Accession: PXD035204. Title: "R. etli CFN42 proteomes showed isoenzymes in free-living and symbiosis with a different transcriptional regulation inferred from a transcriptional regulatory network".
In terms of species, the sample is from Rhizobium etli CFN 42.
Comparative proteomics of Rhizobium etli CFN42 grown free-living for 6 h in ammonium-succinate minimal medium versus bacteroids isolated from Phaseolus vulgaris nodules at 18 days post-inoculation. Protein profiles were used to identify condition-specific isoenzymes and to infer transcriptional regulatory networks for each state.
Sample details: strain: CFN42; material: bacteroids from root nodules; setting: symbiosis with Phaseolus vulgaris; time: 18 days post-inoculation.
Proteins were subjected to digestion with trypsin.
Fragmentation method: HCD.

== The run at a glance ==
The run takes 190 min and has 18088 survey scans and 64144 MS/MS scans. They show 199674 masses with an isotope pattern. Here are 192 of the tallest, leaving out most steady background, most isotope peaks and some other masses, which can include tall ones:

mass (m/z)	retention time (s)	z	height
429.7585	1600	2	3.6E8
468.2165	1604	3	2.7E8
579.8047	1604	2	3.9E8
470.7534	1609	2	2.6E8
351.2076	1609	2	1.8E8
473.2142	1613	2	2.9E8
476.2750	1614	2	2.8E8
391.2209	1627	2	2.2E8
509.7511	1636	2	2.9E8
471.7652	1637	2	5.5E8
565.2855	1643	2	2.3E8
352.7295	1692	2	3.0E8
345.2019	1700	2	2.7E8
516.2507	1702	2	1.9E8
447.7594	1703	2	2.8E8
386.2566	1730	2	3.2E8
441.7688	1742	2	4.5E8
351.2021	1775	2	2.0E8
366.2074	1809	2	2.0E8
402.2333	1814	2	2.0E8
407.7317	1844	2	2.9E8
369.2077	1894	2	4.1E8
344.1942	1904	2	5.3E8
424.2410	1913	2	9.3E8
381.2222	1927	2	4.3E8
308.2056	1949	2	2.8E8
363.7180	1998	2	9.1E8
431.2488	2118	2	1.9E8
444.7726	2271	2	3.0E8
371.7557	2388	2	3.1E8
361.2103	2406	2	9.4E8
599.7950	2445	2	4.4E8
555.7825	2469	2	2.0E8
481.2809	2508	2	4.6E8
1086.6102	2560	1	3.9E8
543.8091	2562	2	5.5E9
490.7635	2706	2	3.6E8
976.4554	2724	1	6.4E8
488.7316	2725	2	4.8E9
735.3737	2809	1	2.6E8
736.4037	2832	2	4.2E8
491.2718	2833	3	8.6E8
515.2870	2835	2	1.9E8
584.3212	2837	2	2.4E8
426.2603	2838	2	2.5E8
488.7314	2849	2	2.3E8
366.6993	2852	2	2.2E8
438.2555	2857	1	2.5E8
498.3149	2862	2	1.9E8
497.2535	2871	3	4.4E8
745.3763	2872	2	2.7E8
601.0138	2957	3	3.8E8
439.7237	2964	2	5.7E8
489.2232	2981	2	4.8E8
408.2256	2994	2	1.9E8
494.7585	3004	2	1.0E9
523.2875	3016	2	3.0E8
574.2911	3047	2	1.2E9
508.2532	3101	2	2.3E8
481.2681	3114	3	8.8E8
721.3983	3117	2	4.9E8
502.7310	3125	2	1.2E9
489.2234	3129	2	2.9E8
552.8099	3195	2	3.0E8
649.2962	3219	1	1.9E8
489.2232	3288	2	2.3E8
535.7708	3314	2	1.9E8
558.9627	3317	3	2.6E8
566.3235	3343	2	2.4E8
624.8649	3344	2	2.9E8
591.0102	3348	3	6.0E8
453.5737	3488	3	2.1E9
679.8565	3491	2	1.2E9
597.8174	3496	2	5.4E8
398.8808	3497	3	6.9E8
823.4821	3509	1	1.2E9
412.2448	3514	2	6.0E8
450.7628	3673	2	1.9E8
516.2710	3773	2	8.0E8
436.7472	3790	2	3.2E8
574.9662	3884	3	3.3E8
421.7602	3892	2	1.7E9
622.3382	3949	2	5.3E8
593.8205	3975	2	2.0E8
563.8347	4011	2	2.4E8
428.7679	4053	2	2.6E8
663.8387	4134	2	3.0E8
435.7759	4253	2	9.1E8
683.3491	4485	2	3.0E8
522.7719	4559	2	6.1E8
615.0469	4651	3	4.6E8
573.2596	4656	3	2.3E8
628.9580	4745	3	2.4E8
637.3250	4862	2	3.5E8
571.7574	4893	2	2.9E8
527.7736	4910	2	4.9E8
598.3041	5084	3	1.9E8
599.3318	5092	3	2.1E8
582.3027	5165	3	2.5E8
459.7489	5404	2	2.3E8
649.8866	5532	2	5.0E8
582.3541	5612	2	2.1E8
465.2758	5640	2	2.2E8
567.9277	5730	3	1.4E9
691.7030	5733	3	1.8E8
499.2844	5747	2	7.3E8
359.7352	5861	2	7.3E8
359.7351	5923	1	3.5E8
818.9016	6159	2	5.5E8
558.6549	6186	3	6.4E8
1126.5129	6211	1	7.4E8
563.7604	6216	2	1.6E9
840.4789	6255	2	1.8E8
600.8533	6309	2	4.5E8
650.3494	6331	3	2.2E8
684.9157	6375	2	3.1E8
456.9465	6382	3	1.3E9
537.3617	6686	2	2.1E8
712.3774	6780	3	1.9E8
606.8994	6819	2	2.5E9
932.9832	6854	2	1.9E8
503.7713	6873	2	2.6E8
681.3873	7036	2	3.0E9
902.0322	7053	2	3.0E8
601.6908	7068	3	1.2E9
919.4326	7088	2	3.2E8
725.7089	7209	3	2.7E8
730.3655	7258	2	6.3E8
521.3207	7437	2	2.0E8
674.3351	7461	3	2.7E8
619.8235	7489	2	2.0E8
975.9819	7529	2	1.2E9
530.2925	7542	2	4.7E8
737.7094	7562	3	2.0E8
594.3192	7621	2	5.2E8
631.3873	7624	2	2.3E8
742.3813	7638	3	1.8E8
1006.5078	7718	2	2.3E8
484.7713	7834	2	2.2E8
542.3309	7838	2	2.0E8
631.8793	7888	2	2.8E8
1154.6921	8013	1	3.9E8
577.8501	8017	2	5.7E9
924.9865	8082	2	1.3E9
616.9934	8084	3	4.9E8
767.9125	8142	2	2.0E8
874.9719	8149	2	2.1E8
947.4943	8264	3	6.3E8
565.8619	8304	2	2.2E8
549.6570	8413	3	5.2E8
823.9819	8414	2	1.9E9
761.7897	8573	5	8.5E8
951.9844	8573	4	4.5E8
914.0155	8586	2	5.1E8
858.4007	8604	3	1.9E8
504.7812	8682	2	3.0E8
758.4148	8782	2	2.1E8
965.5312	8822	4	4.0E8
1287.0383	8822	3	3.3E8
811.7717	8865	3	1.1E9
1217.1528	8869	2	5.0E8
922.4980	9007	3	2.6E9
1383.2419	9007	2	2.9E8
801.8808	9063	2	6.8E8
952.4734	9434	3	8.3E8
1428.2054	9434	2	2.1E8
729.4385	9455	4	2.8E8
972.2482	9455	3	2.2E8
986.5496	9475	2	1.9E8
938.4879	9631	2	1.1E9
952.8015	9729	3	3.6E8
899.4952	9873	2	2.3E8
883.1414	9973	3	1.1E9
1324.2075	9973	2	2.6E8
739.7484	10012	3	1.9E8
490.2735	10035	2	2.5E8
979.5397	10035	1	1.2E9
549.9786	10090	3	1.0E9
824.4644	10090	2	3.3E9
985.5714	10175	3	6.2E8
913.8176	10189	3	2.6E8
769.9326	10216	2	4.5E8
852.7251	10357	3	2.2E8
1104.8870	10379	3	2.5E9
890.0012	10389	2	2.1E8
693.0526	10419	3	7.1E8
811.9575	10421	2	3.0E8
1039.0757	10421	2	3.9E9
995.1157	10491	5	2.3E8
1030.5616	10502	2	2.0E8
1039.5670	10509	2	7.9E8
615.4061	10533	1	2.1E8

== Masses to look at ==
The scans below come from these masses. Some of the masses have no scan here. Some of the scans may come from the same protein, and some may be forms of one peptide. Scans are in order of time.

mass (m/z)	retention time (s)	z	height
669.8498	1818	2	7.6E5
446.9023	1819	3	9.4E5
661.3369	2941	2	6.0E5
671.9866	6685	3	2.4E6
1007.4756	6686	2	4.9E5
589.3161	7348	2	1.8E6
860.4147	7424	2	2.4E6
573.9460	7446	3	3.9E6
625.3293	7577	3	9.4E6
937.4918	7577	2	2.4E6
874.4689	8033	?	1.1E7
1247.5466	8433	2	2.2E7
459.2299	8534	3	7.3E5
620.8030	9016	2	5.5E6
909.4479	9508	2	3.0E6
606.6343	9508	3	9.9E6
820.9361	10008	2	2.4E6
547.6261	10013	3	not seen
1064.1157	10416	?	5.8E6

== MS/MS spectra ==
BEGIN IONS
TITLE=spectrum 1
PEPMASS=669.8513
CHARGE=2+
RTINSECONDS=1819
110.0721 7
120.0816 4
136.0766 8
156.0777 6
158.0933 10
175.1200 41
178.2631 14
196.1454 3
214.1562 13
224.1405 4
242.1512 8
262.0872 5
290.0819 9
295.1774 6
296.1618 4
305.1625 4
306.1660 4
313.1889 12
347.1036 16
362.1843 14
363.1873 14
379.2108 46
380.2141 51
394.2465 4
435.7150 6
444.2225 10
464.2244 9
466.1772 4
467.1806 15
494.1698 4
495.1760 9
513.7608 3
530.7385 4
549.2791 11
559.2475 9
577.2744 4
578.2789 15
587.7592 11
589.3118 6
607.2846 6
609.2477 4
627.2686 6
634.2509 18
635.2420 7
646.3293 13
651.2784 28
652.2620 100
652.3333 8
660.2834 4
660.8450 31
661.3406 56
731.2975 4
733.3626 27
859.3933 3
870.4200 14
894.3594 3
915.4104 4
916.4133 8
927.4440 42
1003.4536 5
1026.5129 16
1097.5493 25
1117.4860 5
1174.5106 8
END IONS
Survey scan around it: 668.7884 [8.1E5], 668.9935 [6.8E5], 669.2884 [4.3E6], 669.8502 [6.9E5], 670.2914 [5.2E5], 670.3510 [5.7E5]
Match: QIAVGHSGASAGQR
Probability correct: 99%
Protein: Ribbon-helix-helix domain-containing protein (NXC12_CH00414, A0AAN1BC79)
Explained peaks: 110.0721 [immonium H] | 158.0933 [y1-NH3] | 175.1200 [y1] | 214.1562 [a2] | 224.1405 [b2-H2O] | 242.1512 [b2] | 295.1774 [b3-H2O] | 296.1618 [b3-NH3] | 313.1889 [b3] | 394.2465 [b4-H2O] | 435.7150 [y9^2+] | 464.2244 [y10^2+] | 513.7608 [y11^2+] | 549.2791 [y12^2+] | 589.3118 [y6] | 646.3293 [y7] | 660.8450 [prec-H2O^2+] | 661.3406 [prec-NH3^2+] | 733.3626 [y8] | 870.4200 [y9] | 927.4440 [y10] | 1026.5129 [y11] | 1097.5493 [y12]

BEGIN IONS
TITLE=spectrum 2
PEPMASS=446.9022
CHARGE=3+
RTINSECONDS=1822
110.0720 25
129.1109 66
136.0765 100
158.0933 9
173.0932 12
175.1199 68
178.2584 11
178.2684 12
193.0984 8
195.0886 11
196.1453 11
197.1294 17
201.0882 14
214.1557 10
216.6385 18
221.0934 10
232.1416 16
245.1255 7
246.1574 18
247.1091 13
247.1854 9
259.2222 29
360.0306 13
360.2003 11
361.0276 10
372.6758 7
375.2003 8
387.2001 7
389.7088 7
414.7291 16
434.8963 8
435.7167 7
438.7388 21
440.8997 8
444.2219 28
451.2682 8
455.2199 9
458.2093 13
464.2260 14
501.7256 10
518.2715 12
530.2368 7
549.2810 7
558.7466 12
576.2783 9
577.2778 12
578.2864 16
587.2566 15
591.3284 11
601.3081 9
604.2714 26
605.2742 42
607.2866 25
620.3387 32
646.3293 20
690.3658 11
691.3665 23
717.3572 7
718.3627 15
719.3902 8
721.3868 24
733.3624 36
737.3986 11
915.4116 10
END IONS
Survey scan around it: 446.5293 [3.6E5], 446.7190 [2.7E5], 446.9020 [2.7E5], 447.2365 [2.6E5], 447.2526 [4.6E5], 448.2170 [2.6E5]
The same neutral mass as scan 1, in a different charge state and at about the same time. The peaks in common include scan 1's y1, y7, y8, y9^2+, y10^2+ and y12^2+.
Match: QIAVGHSGASAGQR
Probability correct: 99%
Protein: Ribbon-helix-helix domain-containing protein (NXC12_CH00414, A0AAN1BC79)
Explained peaks: 110.0720 [immonium H] | 158.0933 [y1-NH3] | 175.1199 [y1] | 214.1557 [a2] | 360.2003 [y3] | 435.7167 [y9^2+] | 440.8997 [prec-H2O^3+] | 451.2682 [b5-H2O] | 455.2199 [y10-H2O^2+] | 464.2260 [y10^2+] | 518.2715 [y5] | 549.2810 [y12^2+] | 646.3293 [y7] | 733.3624 [y8]

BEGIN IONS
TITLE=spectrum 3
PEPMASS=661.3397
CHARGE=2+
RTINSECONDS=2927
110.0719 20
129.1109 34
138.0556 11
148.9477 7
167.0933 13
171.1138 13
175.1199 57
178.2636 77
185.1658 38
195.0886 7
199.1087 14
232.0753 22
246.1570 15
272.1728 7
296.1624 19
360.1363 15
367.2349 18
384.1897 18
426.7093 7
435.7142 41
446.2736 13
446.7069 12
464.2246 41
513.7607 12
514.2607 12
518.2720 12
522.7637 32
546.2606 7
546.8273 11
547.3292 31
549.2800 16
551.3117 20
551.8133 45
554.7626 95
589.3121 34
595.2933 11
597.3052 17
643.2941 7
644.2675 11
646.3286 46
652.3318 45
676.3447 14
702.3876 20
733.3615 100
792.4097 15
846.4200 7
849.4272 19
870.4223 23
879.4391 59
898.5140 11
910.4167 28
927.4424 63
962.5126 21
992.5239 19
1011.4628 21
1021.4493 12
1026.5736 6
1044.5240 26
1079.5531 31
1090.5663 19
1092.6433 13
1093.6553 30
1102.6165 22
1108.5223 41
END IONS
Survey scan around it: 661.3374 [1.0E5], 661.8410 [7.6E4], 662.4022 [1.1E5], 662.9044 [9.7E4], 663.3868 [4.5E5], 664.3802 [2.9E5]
Relative to scan 2, the neutral mass is about 17.02 Da lighter. The peaks in common include that scan's y1, y5, y7, y9^2+, y10^2+ and y12^2+.
Match: [-17.0265]-QIAVGHSGASAGQR
Probability correct: 99%
Protein: Ribbon-helix-helix domain-containing protein (NXC12_CH00414, A0AAN1BC79)
Explained peaks: 110.0719 [immonium H] | 175.1199 [y1] | 296.1624 [b3] | 426.7093 [y9-H2O^2+] | 435.7142 [y9^2+] | 464.2246 [y10^2+] | 513.7607 [y11^2+] | 514.2607 [y11^2+ iso1] | 518.2720 [y5] | 549.2800 [y12^2+] | 589.3121 [b6] | 597.3052 [y13-NH3^2+] | 646.3286 [y7] | 652.3318 [prec-H2O^2+] | 676.3447 [b7] | 733.3615 [b8] | 870.4223 [y9] | 910.4167 [y10-NH3] | 927.4424 [y10]

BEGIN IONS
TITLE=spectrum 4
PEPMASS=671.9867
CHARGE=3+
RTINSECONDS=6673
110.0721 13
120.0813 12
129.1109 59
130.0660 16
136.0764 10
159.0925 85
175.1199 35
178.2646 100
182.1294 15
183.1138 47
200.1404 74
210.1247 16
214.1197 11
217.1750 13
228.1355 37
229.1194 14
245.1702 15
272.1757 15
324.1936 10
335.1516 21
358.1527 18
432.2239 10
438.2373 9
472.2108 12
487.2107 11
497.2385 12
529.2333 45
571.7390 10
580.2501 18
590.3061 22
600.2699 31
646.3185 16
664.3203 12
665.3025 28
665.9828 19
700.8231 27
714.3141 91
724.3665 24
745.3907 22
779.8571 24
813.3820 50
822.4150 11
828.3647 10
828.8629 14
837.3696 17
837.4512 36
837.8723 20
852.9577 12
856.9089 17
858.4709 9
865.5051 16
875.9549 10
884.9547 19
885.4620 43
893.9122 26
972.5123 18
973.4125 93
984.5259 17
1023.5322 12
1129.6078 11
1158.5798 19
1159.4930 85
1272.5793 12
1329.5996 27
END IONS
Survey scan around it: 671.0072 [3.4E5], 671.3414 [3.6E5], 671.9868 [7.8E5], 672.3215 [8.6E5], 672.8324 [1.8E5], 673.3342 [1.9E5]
Match: QVLDGTAGLWC[+57.0215]VNAGHC[+57.0215]R
Probability correct: 99%
Protein: Probable adenosylmethionine--8-amino-7-oxononanoate aminotransferaseprotein (RHE_CH03090, Q2K5N0)
Explained peaks: 110.0721 [immonium H] | 159.0925 [immonium W] | 175.1199 [y1] | 200.1404 [a2] | 210.1247 [b2-H2O] | 214.1197 [internal VN] | 228.1355 [b2] | 229.1194 [internal LD] | 324.1936 [b3-NH3] | 335.1516 [y2] | 438.2373 [b4-H2O] | 472.2108 [y3] | 487.2107 [y8^2+] | 529.2333 [y4] | 571.7390 [y9-NH3^2+] | 580.2501 [y9^2+] | 600.2699 [y5] | 665.3025 [y11^2+] | 665.9828 [prec-H2O^3+] | 700.8231 [y12^2+] | 714.3141 [y6] | 724.3665 [b8-H2O] | 779.8571 [y14^2+] | 813.3820 [y7] | 828.3647 [y15-H2O^2+] | 828.8629 [y15-NH3^2+] | 837.3696 [y15^2+] | 837.4512 [b9-H2O] | 837.8723 [y15^2+ iso1] | 893.9122 [y16^2+] | 973.4125 [y8] | 1023.5322 [b10-H2O] | 1159.4930 [y9] | 1272.5793 [y10] | 1329.5996 [y11]

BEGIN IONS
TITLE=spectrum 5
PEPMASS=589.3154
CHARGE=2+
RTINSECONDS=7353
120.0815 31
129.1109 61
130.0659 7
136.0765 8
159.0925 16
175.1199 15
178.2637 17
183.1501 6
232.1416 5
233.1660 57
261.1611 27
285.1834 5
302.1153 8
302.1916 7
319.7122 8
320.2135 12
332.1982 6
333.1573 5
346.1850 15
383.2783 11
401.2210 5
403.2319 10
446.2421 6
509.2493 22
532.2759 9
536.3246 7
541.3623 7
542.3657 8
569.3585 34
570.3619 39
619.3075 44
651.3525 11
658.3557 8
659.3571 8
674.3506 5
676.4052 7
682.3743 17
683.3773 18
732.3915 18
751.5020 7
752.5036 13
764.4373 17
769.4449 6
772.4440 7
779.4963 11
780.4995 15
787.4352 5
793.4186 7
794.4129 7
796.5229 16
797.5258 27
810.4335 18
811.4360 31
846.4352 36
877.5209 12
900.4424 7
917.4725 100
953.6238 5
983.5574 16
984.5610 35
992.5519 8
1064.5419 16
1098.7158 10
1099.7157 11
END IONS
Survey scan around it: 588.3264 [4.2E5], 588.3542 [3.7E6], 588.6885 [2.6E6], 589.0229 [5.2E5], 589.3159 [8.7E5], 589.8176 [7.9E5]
Match: LFANLSELRD
Probability correct: 99%
Protein: Acetyl-CoA synthetase protein (acsA1, Q2KCA1)
Explained peaks: 120.0815 [immonium F] | 233.1660 [a2] | 261.1611 [b2] | 332.1982 [b3] | 333.1573 [internal FAN] | 403.2319 [y3] | 446.2421 [b4] | 532.2759 [y4] | 619.3075 [y5] | 732.3915 [y6] | 846.4352 [y7] | 900.4424 [y8-NH3] | 917.4725 [y8] | 1064.5419 [y9]

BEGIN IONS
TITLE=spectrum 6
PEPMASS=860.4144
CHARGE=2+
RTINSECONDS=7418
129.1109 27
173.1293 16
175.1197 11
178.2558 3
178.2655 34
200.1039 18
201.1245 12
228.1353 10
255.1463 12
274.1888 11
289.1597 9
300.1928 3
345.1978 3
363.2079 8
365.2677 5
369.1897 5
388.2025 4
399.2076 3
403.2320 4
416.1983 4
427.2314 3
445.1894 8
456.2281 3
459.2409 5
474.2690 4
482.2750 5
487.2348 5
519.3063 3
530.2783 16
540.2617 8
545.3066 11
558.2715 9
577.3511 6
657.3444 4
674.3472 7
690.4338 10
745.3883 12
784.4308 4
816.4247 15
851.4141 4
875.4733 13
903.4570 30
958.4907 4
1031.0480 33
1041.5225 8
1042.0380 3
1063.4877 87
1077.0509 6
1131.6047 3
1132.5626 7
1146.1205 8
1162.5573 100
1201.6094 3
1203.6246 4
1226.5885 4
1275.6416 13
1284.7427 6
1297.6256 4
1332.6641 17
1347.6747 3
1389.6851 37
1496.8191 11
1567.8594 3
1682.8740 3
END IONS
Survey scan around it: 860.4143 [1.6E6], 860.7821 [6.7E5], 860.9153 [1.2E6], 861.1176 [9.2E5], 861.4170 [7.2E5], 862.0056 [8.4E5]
Match: AAGMGGIVC[+57.0215]SAAEAAEVR
Probability correct: 99%
Protein: Orotidine 5'-phosphate decarboxylase (pyrF, Q2KDF0)
Explained peaks: 175.1197 [y1] | 200.1039 [b3] | 228.1353 [internal GGI] | 274.1888 [y2] | 403.2320 [y3] | 445.1894 [b6] | 474.2690 [y4] | 530.2783 [a7] | 540.2617 [b7-H2O] | 545.3066 [y5] | 558.2715 [b7] | 657.3444 [b8] | 674.3472 [y6] | 745.3883 [y7] | 816.4247 [y8] | 851.4141 [prec-H2O^2+] | 903.4570 [y9] | 1063.4877 [y10] | 1162.5573 [y11] | 1275.6416 [y12] | 1332.6641 [y13] | 1389.6851 [y14]

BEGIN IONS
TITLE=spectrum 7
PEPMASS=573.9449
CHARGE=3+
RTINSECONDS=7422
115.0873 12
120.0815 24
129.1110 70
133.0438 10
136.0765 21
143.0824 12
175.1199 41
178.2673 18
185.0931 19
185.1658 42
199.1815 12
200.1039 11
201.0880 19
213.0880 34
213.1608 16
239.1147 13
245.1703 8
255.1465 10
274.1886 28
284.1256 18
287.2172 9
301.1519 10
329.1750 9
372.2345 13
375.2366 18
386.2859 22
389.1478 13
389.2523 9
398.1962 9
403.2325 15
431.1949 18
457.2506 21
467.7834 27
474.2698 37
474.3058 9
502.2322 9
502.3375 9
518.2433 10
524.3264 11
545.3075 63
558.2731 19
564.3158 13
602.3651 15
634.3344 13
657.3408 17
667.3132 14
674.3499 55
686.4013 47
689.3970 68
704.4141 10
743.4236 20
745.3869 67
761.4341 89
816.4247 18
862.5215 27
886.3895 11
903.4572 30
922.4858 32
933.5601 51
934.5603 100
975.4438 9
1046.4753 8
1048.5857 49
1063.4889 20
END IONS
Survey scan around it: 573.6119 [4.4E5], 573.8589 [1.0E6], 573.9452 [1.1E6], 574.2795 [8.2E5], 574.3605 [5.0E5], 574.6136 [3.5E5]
Same neutral mass as scan 6, in a different charge state and at about the same time. The peaks in common include that scan's y3, y4, y5, y6, y7, y8, y9 and y10.
Match: AAGMGGIVC[+57.0215]SAAEAAEVR
Probability correct: 99%
Protein: Orotidine 5'-phosphate decarboxylase (pyrF, Q2KDF0)
Explained peaks: 115.0873 [a2] | 133.0438 [immonium C(cam)] | 143.0824 [b2] | 175.1199 [y1] | 200.1039 [b3] | 274.1886 [y2] | 403.2325 [y3] | 474.2698 [y4] | 545.3075 [y5] | 558.2731 [b7] | 657.3408 [b8] | 674.3499 [y6] | 745.3869 [y7] | 816.4247 [y8] | 886.3895 [b10-H2O] | 903.4572 [y9] | 975.4438 [b11] | 1046.4753 [b12] | 1063.4889 [y10]

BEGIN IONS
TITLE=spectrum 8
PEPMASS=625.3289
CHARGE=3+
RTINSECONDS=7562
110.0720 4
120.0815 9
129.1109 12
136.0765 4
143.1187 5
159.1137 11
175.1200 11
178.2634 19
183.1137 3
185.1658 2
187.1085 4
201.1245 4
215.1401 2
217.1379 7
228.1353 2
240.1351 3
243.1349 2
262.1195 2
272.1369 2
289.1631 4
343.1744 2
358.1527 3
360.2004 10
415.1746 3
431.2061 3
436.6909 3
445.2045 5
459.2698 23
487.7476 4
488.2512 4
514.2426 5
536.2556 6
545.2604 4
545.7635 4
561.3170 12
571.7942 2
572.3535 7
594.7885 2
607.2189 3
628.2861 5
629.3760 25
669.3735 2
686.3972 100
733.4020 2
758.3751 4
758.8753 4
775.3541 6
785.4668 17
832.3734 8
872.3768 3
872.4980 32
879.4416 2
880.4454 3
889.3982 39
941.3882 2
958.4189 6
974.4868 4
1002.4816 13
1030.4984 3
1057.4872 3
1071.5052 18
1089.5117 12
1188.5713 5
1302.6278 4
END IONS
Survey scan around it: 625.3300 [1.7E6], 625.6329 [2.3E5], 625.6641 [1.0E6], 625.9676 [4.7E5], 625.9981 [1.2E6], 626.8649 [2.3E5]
Match: GYHGVNFGGISVGGIVANR
Probability correct: 99%
Protein: Probable adenosylmethionine--8-amino-7-oxononanoate aminotransferaseprotein (RHE_CH03090, Q2K5N0)
Explained peaks: 110.0720 [immonium H] | 120.0815 [immonium F] | 136.0765 [immonium Y] | 159.1137 [internal SV-CO] | 175.1200 [y1] | 183.1137 [internal IS-H2O] | 187.1085 [internal SV] | 201.1245 [internal IS] | 228.1353 [internal GGI] | 262.1195 [internal NF] | 272.1369 [y2-NH3] | 289.1631 [y2] | 343.1744 [y3-NH3] | 358.1527 [b3] | 360.2004 [y3] | 415.1746 [b4] | 436.6909 [b9-NH3^2+] | 445.2045 [b9^2+] | 459.2698 [y4] | 514.2426 [b5] | 536.2556 [b11-H2O^2+] | 545.2604 [b11^2+] | 545.7635 [b11^2+ iso1] | 572.3535 [y5] | 628.2861 [b6] | 629.3760 [y6] | 669.3735 [y7-NH3] | 686.3972 [y7] | 775.3541 [b7] | 785.4668 [y8] | 832.3734 [b8] | 872.3768 [b9-NH3] | 872.4980 [y9] | 889.3982 [b9] | 974.4868 [a10] | 1002.4816 [b10] | 1071.5052 [b11-H2O] | 1089.5117 [b11] | 1302.6278 [b14]

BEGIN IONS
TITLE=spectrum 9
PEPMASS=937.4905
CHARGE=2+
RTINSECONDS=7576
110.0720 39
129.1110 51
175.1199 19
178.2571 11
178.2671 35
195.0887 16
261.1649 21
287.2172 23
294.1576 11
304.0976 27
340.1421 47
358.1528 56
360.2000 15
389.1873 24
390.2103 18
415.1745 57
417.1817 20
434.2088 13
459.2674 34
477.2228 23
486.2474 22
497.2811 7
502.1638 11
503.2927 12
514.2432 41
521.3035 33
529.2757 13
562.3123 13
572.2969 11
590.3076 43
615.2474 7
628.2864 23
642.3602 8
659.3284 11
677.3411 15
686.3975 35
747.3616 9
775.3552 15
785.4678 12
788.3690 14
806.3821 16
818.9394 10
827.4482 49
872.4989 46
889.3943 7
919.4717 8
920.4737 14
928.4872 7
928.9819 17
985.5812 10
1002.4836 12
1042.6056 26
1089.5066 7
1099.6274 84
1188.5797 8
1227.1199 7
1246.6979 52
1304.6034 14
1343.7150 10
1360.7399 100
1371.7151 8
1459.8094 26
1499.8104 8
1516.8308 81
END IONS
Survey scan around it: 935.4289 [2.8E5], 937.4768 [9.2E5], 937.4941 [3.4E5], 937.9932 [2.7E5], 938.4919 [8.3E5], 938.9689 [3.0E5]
Same neutral mass as scan 8, at another charge and at about the same time. Recurring here: scan 8's b10, b11, y1, y3, y4, y7, y8 and y9.
Match: GYHGVNFGGISVGGIVANR
Probability correct: 99%
Protein: Probable adenosylmethionine--8-amino-7-oxononanoate aminotransferaseprotein (RHE_CH03090, Q2K5N0)
Explained peaks: 110.0720 [immonium H] | 175.1199 [y1] | 195.0887 [internal HG] | 294.1576 [internal HGV] | 340.1421 [b3-H2O] | 358.1528 [b3] | 360.2000 [y3] | 415.1745 [b4] | 459.2674 [y4] | 486.2474 [a5] | 514.2432 [b5] | 628.2864 [b6] | 686.3975 [y7] | 747.3616 [a7] | 775.3552 [b7] | 785.4678 [y8] | 818.9394 [y17-NH3^2+] | 827.4482 [y17^2+] | 872.4989 [y9] | 889.3943 [b9] | 928.4872 [prec-H2O^2+] | 928.9819 [prec-NH3^2+] | 985.5812 [y10] | 1002.4836 [b10] | 1042.6056 [y11] | 1089.5066 [b11] | 1099.6274 [y12] | 1188.5797 [b12] | 1246.6979 [y13] | 1343.7150 [y14-NH3] | 1360.7399 [y14] | 1459.8094 [y15] | 1499.8104 [y16-NH3] | 1516.8308 [y16]

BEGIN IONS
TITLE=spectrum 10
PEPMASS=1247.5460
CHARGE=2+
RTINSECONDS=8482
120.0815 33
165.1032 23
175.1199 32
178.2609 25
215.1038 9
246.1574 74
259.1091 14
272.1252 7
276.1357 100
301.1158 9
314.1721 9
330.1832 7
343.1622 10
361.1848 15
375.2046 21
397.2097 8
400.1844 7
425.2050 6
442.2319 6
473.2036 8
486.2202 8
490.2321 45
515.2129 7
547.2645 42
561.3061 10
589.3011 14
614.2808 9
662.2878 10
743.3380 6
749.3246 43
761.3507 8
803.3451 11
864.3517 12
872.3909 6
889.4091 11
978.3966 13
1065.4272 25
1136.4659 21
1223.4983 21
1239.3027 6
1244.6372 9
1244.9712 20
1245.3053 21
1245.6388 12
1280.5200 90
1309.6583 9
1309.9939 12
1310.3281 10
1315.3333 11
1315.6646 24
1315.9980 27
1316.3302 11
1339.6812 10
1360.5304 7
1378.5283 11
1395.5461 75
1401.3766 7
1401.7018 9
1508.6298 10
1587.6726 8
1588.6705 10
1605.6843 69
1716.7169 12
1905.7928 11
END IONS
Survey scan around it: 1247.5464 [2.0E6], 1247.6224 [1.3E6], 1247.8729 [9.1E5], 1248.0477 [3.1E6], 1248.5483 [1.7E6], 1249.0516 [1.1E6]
Match: not identified

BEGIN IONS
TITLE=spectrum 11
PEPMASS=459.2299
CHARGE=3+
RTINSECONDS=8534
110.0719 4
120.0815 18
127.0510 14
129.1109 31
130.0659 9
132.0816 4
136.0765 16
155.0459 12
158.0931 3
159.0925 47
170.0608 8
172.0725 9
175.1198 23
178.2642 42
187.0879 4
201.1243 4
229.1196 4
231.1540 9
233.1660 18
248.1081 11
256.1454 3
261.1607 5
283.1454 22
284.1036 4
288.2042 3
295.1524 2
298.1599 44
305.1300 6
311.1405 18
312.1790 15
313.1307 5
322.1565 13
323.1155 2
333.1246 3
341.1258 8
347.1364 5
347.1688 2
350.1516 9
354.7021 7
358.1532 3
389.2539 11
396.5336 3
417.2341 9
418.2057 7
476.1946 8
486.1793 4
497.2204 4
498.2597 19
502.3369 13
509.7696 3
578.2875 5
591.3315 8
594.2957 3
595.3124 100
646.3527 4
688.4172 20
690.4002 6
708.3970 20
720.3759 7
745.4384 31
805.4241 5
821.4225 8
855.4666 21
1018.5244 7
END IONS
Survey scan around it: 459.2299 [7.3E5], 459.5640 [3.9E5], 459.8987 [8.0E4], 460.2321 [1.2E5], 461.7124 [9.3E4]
Match: unassigned

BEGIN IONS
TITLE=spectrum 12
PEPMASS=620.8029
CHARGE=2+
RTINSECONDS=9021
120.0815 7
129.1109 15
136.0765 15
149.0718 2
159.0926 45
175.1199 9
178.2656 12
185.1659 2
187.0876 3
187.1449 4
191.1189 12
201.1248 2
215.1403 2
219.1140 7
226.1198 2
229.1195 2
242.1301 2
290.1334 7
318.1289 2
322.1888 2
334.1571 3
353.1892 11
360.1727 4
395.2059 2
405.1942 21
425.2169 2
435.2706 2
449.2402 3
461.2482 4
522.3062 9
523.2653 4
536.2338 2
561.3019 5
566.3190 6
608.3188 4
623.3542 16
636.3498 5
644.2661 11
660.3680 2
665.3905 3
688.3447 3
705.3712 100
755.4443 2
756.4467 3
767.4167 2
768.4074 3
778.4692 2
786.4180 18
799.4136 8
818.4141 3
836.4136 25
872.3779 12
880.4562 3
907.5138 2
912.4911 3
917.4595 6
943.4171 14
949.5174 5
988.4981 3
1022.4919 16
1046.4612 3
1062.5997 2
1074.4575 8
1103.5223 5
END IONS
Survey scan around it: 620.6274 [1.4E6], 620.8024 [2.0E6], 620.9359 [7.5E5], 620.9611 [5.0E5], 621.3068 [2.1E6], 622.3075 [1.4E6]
Match: AFWMPFTANR
Probability correct: 99%
Protein: Probable adenosylmethionine--8-amino-7-oxononanoate aminotransferaseprotein (RHE_CH03090, Q2K5N0)
Explained peaks: 120.0815 [immonium F] | 159.0926 [immonium W] | 175.1199 [y1] | 191.1189 [a2] | 219.1140 [b2] | 290.1334 [internal WM-CO] | 318.1289 [internal WM] | 334.1571 [internal FW] | 353.1892 [y6^2+] | 405.1942 [b3] | 461.2482 [y4] | 536.2338 [b4] | 608.3188 [y5] | 688.3447 [y6-NH3] | 705.3712 [y6] | 836.4136 [y7] | 1022.4919 [y8]

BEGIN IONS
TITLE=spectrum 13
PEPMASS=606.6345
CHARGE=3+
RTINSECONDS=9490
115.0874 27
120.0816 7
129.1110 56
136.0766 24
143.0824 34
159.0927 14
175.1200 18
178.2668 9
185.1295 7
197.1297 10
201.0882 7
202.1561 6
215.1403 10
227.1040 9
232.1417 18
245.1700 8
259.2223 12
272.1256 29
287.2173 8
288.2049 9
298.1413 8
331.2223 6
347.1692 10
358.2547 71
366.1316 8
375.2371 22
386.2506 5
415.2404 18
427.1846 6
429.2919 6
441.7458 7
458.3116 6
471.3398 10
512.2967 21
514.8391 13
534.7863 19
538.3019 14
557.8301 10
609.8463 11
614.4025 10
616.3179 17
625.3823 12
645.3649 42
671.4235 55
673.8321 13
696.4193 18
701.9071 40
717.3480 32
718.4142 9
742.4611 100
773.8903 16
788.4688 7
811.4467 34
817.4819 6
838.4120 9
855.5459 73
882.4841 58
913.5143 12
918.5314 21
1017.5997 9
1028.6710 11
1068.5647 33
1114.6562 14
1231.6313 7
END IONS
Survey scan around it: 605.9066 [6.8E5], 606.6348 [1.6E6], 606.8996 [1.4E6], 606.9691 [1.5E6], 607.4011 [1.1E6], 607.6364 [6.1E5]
Match: AAELSDYWADALHSLR
Probability correct: 99%
Protein: Probable adenosylmethionine--8-amino-7-oxononanoate aminotransferaseprotein (RHE_CH03090, Q2K5N0)
Explained peaks: 115.0874 [a2] | 136.0766 [immonium Y] | 143.0824 [b2] | 159.0927 [immonium W] | 175.1200 [y1] | 272.1256 [b3] | 288.2049 [y2] | 366.1316 [internal SDY] | 375.2371 [y3] | 441.7458 [y8^2+] | 512.2967 [y4] | 534.7863 [y9^2+] | 616.3179 [y10^2+] | 625.3823 [y5] | 673.8321 [y11^2+] | 696.4193 [y6] | 717.3480 [y12^2+] | 773.8903 [y13^2+] | 811.4467 [y7] | 838.4120 [y14^2+] | 882.4841 [y8] | 1068.5647 [y9] | 1231.6313 [y10]

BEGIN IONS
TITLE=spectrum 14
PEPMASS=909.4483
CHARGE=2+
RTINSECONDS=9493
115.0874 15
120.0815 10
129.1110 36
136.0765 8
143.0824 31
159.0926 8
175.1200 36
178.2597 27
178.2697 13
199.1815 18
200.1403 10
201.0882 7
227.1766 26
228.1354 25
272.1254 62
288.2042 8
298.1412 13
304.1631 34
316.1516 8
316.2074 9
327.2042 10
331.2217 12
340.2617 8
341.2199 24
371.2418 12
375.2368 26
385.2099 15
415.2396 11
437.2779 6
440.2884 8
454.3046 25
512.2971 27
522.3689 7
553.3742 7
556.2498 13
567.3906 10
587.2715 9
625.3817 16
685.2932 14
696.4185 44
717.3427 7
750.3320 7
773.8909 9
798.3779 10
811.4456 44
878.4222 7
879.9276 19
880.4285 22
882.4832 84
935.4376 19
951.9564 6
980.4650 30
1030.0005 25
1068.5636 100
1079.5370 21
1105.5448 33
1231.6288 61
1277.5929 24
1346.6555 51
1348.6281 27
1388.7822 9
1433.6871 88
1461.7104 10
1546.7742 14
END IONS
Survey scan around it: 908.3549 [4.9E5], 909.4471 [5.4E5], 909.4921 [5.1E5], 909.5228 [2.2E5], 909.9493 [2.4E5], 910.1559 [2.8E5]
Same neutral mass as scan 13, in a different charge state and at about the same time. The peaks in common include scan 13's y5, y6, y7, y8, y9, y10, y12^2+ and y13^2+.
Match: AAELSDYWADALHSLR
Probability correct: 99%
Protein: Probable adenosylmethionine--8-amino-7-oxononanoate aminotransferaseprotein (RHE_CH03090, Q2K5N0)
Explained peaks: 115.0874 [a2] | 136.0765 [immonium Y] | 143.0824 [b2] | 159.0926 [immonium W] | 175.1200 [y1] | 201.0882 [internal AE] | 272.1254 [b3] | 288.2042 [y2] | 298.1412 [internal LSD-H2O] | 316.1516 [internal LSD] | 375.2368 [y3] | 385.2099 [b4] | 512.2971 [y4] | 587.2715 [b6] | 625.3817 [y5] | 696.4185 [y6] | 717.3427 [y12^2+] | 750.3320 [b7] | 773.8909 [y13^2+] | 811.4456 [y7] | 882.4832 [y8] | 1068.5636 [y9] | 1231.6288 [y10] | 1346.6555 [y11] | 1433.6871 [y12] | 1546.7742 [y13]
Probably co-isolated: LLLNIVVGGSPAELAGDGIHLEHDER [z=3] - 227.1766 [b2] | 304.1631 [y2] | 340.2617 [b3] | 454.3046 [b4] | 556.2498 [y4] | 567.3906 [b5] | 685.2932 [y5] | 798.3779 [y6] | 935.4376 [y7] | 1105.5448 [y9] | 1277.5929 [y11] | 1348.6281 [y12] | 1461.7104 [y13]

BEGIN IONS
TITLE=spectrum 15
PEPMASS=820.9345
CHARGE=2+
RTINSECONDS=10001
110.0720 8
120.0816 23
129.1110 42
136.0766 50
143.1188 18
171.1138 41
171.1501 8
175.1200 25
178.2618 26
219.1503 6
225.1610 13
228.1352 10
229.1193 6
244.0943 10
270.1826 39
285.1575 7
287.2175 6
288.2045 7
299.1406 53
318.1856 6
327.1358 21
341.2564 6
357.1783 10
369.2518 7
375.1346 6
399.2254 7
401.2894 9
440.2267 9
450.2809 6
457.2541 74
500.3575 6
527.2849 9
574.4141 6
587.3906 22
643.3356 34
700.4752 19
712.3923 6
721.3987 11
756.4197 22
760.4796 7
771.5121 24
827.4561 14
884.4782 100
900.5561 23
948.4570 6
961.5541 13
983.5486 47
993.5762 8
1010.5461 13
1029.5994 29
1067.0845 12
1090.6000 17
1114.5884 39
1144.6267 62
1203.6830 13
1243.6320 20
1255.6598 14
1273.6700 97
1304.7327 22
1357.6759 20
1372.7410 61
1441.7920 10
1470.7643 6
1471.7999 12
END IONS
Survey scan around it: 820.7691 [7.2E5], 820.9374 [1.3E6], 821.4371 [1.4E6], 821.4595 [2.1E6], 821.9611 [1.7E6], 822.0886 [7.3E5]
Match: AVLNEMVGALWPANR
Probability correct: 99%
Protein: Orotidine 5'-phosphate decarboxylase (pyrF, Q2KDF0)
Explained peaks: 143.1188 [a2] | 171.1138 [b2] | 175.1200 [y1] | 228.1352 [internal VGA] | 357.1783 [internal LNE] | 375.1346 [internal NEM] | 440.2267 [y4-NH3] | 457.2541 [y4] | 527.2849 [b5] | 643.3356 [y5] | 756.4197 [y6] | 827.4561 [y7] | 884.4782 [y8] | 983.5486 [y9] | 1114.5884 [y10] | 1243.6320 [y11] | 1357.6759 [y12] | 1470.7643 [y13]
Probably co-isolated: VAVVEDEEALSVLLR [z=2] - 270.1826 [b3] | 288.2045 [y2] | 369.2518 [b4] | 401.2894 [y3] | 500.3575 [y4] | 587.3906 [y5] | 700.4752 [y6] | 771.5121 [y7] | 900.5561 [y8] | 1029.5994 [y9] | 1144.6267 [y10] | 1273.6700 [y11] | 1372.7410 [y12] | 1471.7999 [y13]

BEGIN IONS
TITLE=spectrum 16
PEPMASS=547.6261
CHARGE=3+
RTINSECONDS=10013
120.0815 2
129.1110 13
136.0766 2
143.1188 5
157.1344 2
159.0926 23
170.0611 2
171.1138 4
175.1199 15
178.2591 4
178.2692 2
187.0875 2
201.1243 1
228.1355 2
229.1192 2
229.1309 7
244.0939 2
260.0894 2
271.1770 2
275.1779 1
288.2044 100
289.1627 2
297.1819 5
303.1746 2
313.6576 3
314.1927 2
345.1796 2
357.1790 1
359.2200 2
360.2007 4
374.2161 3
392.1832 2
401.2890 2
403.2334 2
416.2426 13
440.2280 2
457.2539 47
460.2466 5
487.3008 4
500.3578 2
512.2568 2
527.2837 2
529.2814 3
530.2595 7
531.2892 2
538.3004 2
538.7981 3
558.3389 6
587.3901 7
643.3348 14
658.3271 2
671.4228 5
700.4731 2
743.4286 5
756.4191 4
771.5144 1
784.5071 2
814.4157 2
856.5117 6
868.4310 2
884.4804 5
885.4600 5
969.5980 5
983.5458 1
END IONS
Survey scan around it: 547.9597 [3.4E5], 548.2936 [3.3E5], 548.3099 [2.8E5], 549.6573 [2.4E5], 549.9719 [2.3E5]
The same neutral mass as scan 15, in a different charge state and at about the same time. Shared peaks include scan 15's b2, b5, y1, y4, y5, y6, y8 and y9.
Match: AVLNEMVGALWPANR
Probability correct: 99%
Protein: Orotidine 5'-phosphate decarboxylase (pyrF, Q2KDF0)
Explained peaks: 143.1188 [a2] | 159.0926 [immonium W] | 171.1138 [b2] | 175.1199 [y1] | 228.1355 [internal VGA] | 229.1309 [y4^2+] | 289.1627 [y2] | 313.6576 [y5-NH3^2+] | 357.1790 [internal LNE] | 360.2007 [y3] | 440.2280 [y4-NH3] | 457.2539 [y4] | 527.2837 [b5] | 643.3348 [y5] | 658.3271 [b6] | 756.4191 [y6] | 814.4157 [b8] | 868.4310 [b9-NH3] | 884.4804 [y8] | 885.4600 [b9] | 983.5458 [y9]

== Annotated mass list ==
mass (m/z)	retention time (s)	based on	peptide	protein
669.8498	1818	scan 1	QIAVGHSGASAGQR	Ribbon-helix-helix domain-containing protein (A0AAN1BC79)
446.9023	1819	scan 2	QIAVGHSGASAGQR	Ribbon-helix-helix domain-containing protein (A0AAN1BC79)
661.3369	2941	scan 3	[-17.0265]-QIAVGHSGASAGQR	Ribbon-helix-helix domain-containing protein (A0AAN1BC79)
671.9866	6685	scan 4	QVLDGTAGLWC[+57.0215]VNAGHC[+57.0215]R	Probable adenosylmethionine--8-amino-7-oxononanoate aminotransferaseprotein (Q2K5N0)
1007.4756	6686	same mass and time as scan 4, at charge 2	QVLDGTAGLWC[+57.0215]VNAGHC[+57.0215]R	Probable adenosylmethionine--8-amino-7-oxononanoate aminotransferaseprotein (Q2K5N0)
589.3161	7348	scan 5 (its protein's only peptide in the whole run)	LFANLSELRD	acsA1 (rests on one peptide)
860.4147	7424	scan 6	AAGMGGIVC[+57.0215]SAAEAAEVR	pyrF
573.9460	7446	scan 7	AAGMGGIVC[+57.0215]SAAEAAEVR	pyrF
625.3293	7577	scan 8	GYHGVNFGGISVGGIVANR	Probable adenosylmethionine--8-amino-7-oxononanoate aminotransferaseprotein (Q2K5N0)
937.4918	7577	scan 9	GYHGVNFGGISVGGIVANR	Probable adenosylmethionine--8-amino-7-oxononanoate aminotransferaseprotein (Q2K5N0)
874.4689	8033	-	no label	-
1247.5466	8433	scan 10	no label	-
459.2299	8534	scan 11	no label	-
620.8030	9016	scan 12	AFWMPFTANR	Probable adenosylmethionine--8-amino-7-oxononanoate aminotransferaseprotein (Q2K5N0)
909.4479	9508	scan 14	AAELSDYWADALHSLR	Probable adenosylmethionine--8-amino-7-oxononanoate aminotransferaseprotein (Q2K5N0)
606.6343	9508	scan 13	AAELSDYWADALHSLR	Probable adenosylmethionine--8-amino-7-oxononanoate aminotransferaseprotein (Q2K5N0)
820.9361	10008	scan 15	AVLNEMVGALWPANR	pyrF
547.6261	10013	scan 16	AVLNEMVGALWPANR	pyrF
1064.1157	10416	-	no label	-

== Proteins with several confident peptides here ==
- Scans 4, 8, 9, 12, 13 and 14: 4 peptides of Probable adenosylmethionine--8-amino-7-oxononanoate aminotransferaseprotein (RHE_CH03090, Q2K5N0). These scans cover residues 13-22, 46-63, 146-164 and 347-362 of its 441 residues.
- Scans 6, 7, 15 and 16: 2 peptides of Orotidine 5'-phosphate decarboxylase (pyrF, Q2KDF0). These scans cover residues 145-162 and 221-235 of its 235 residues.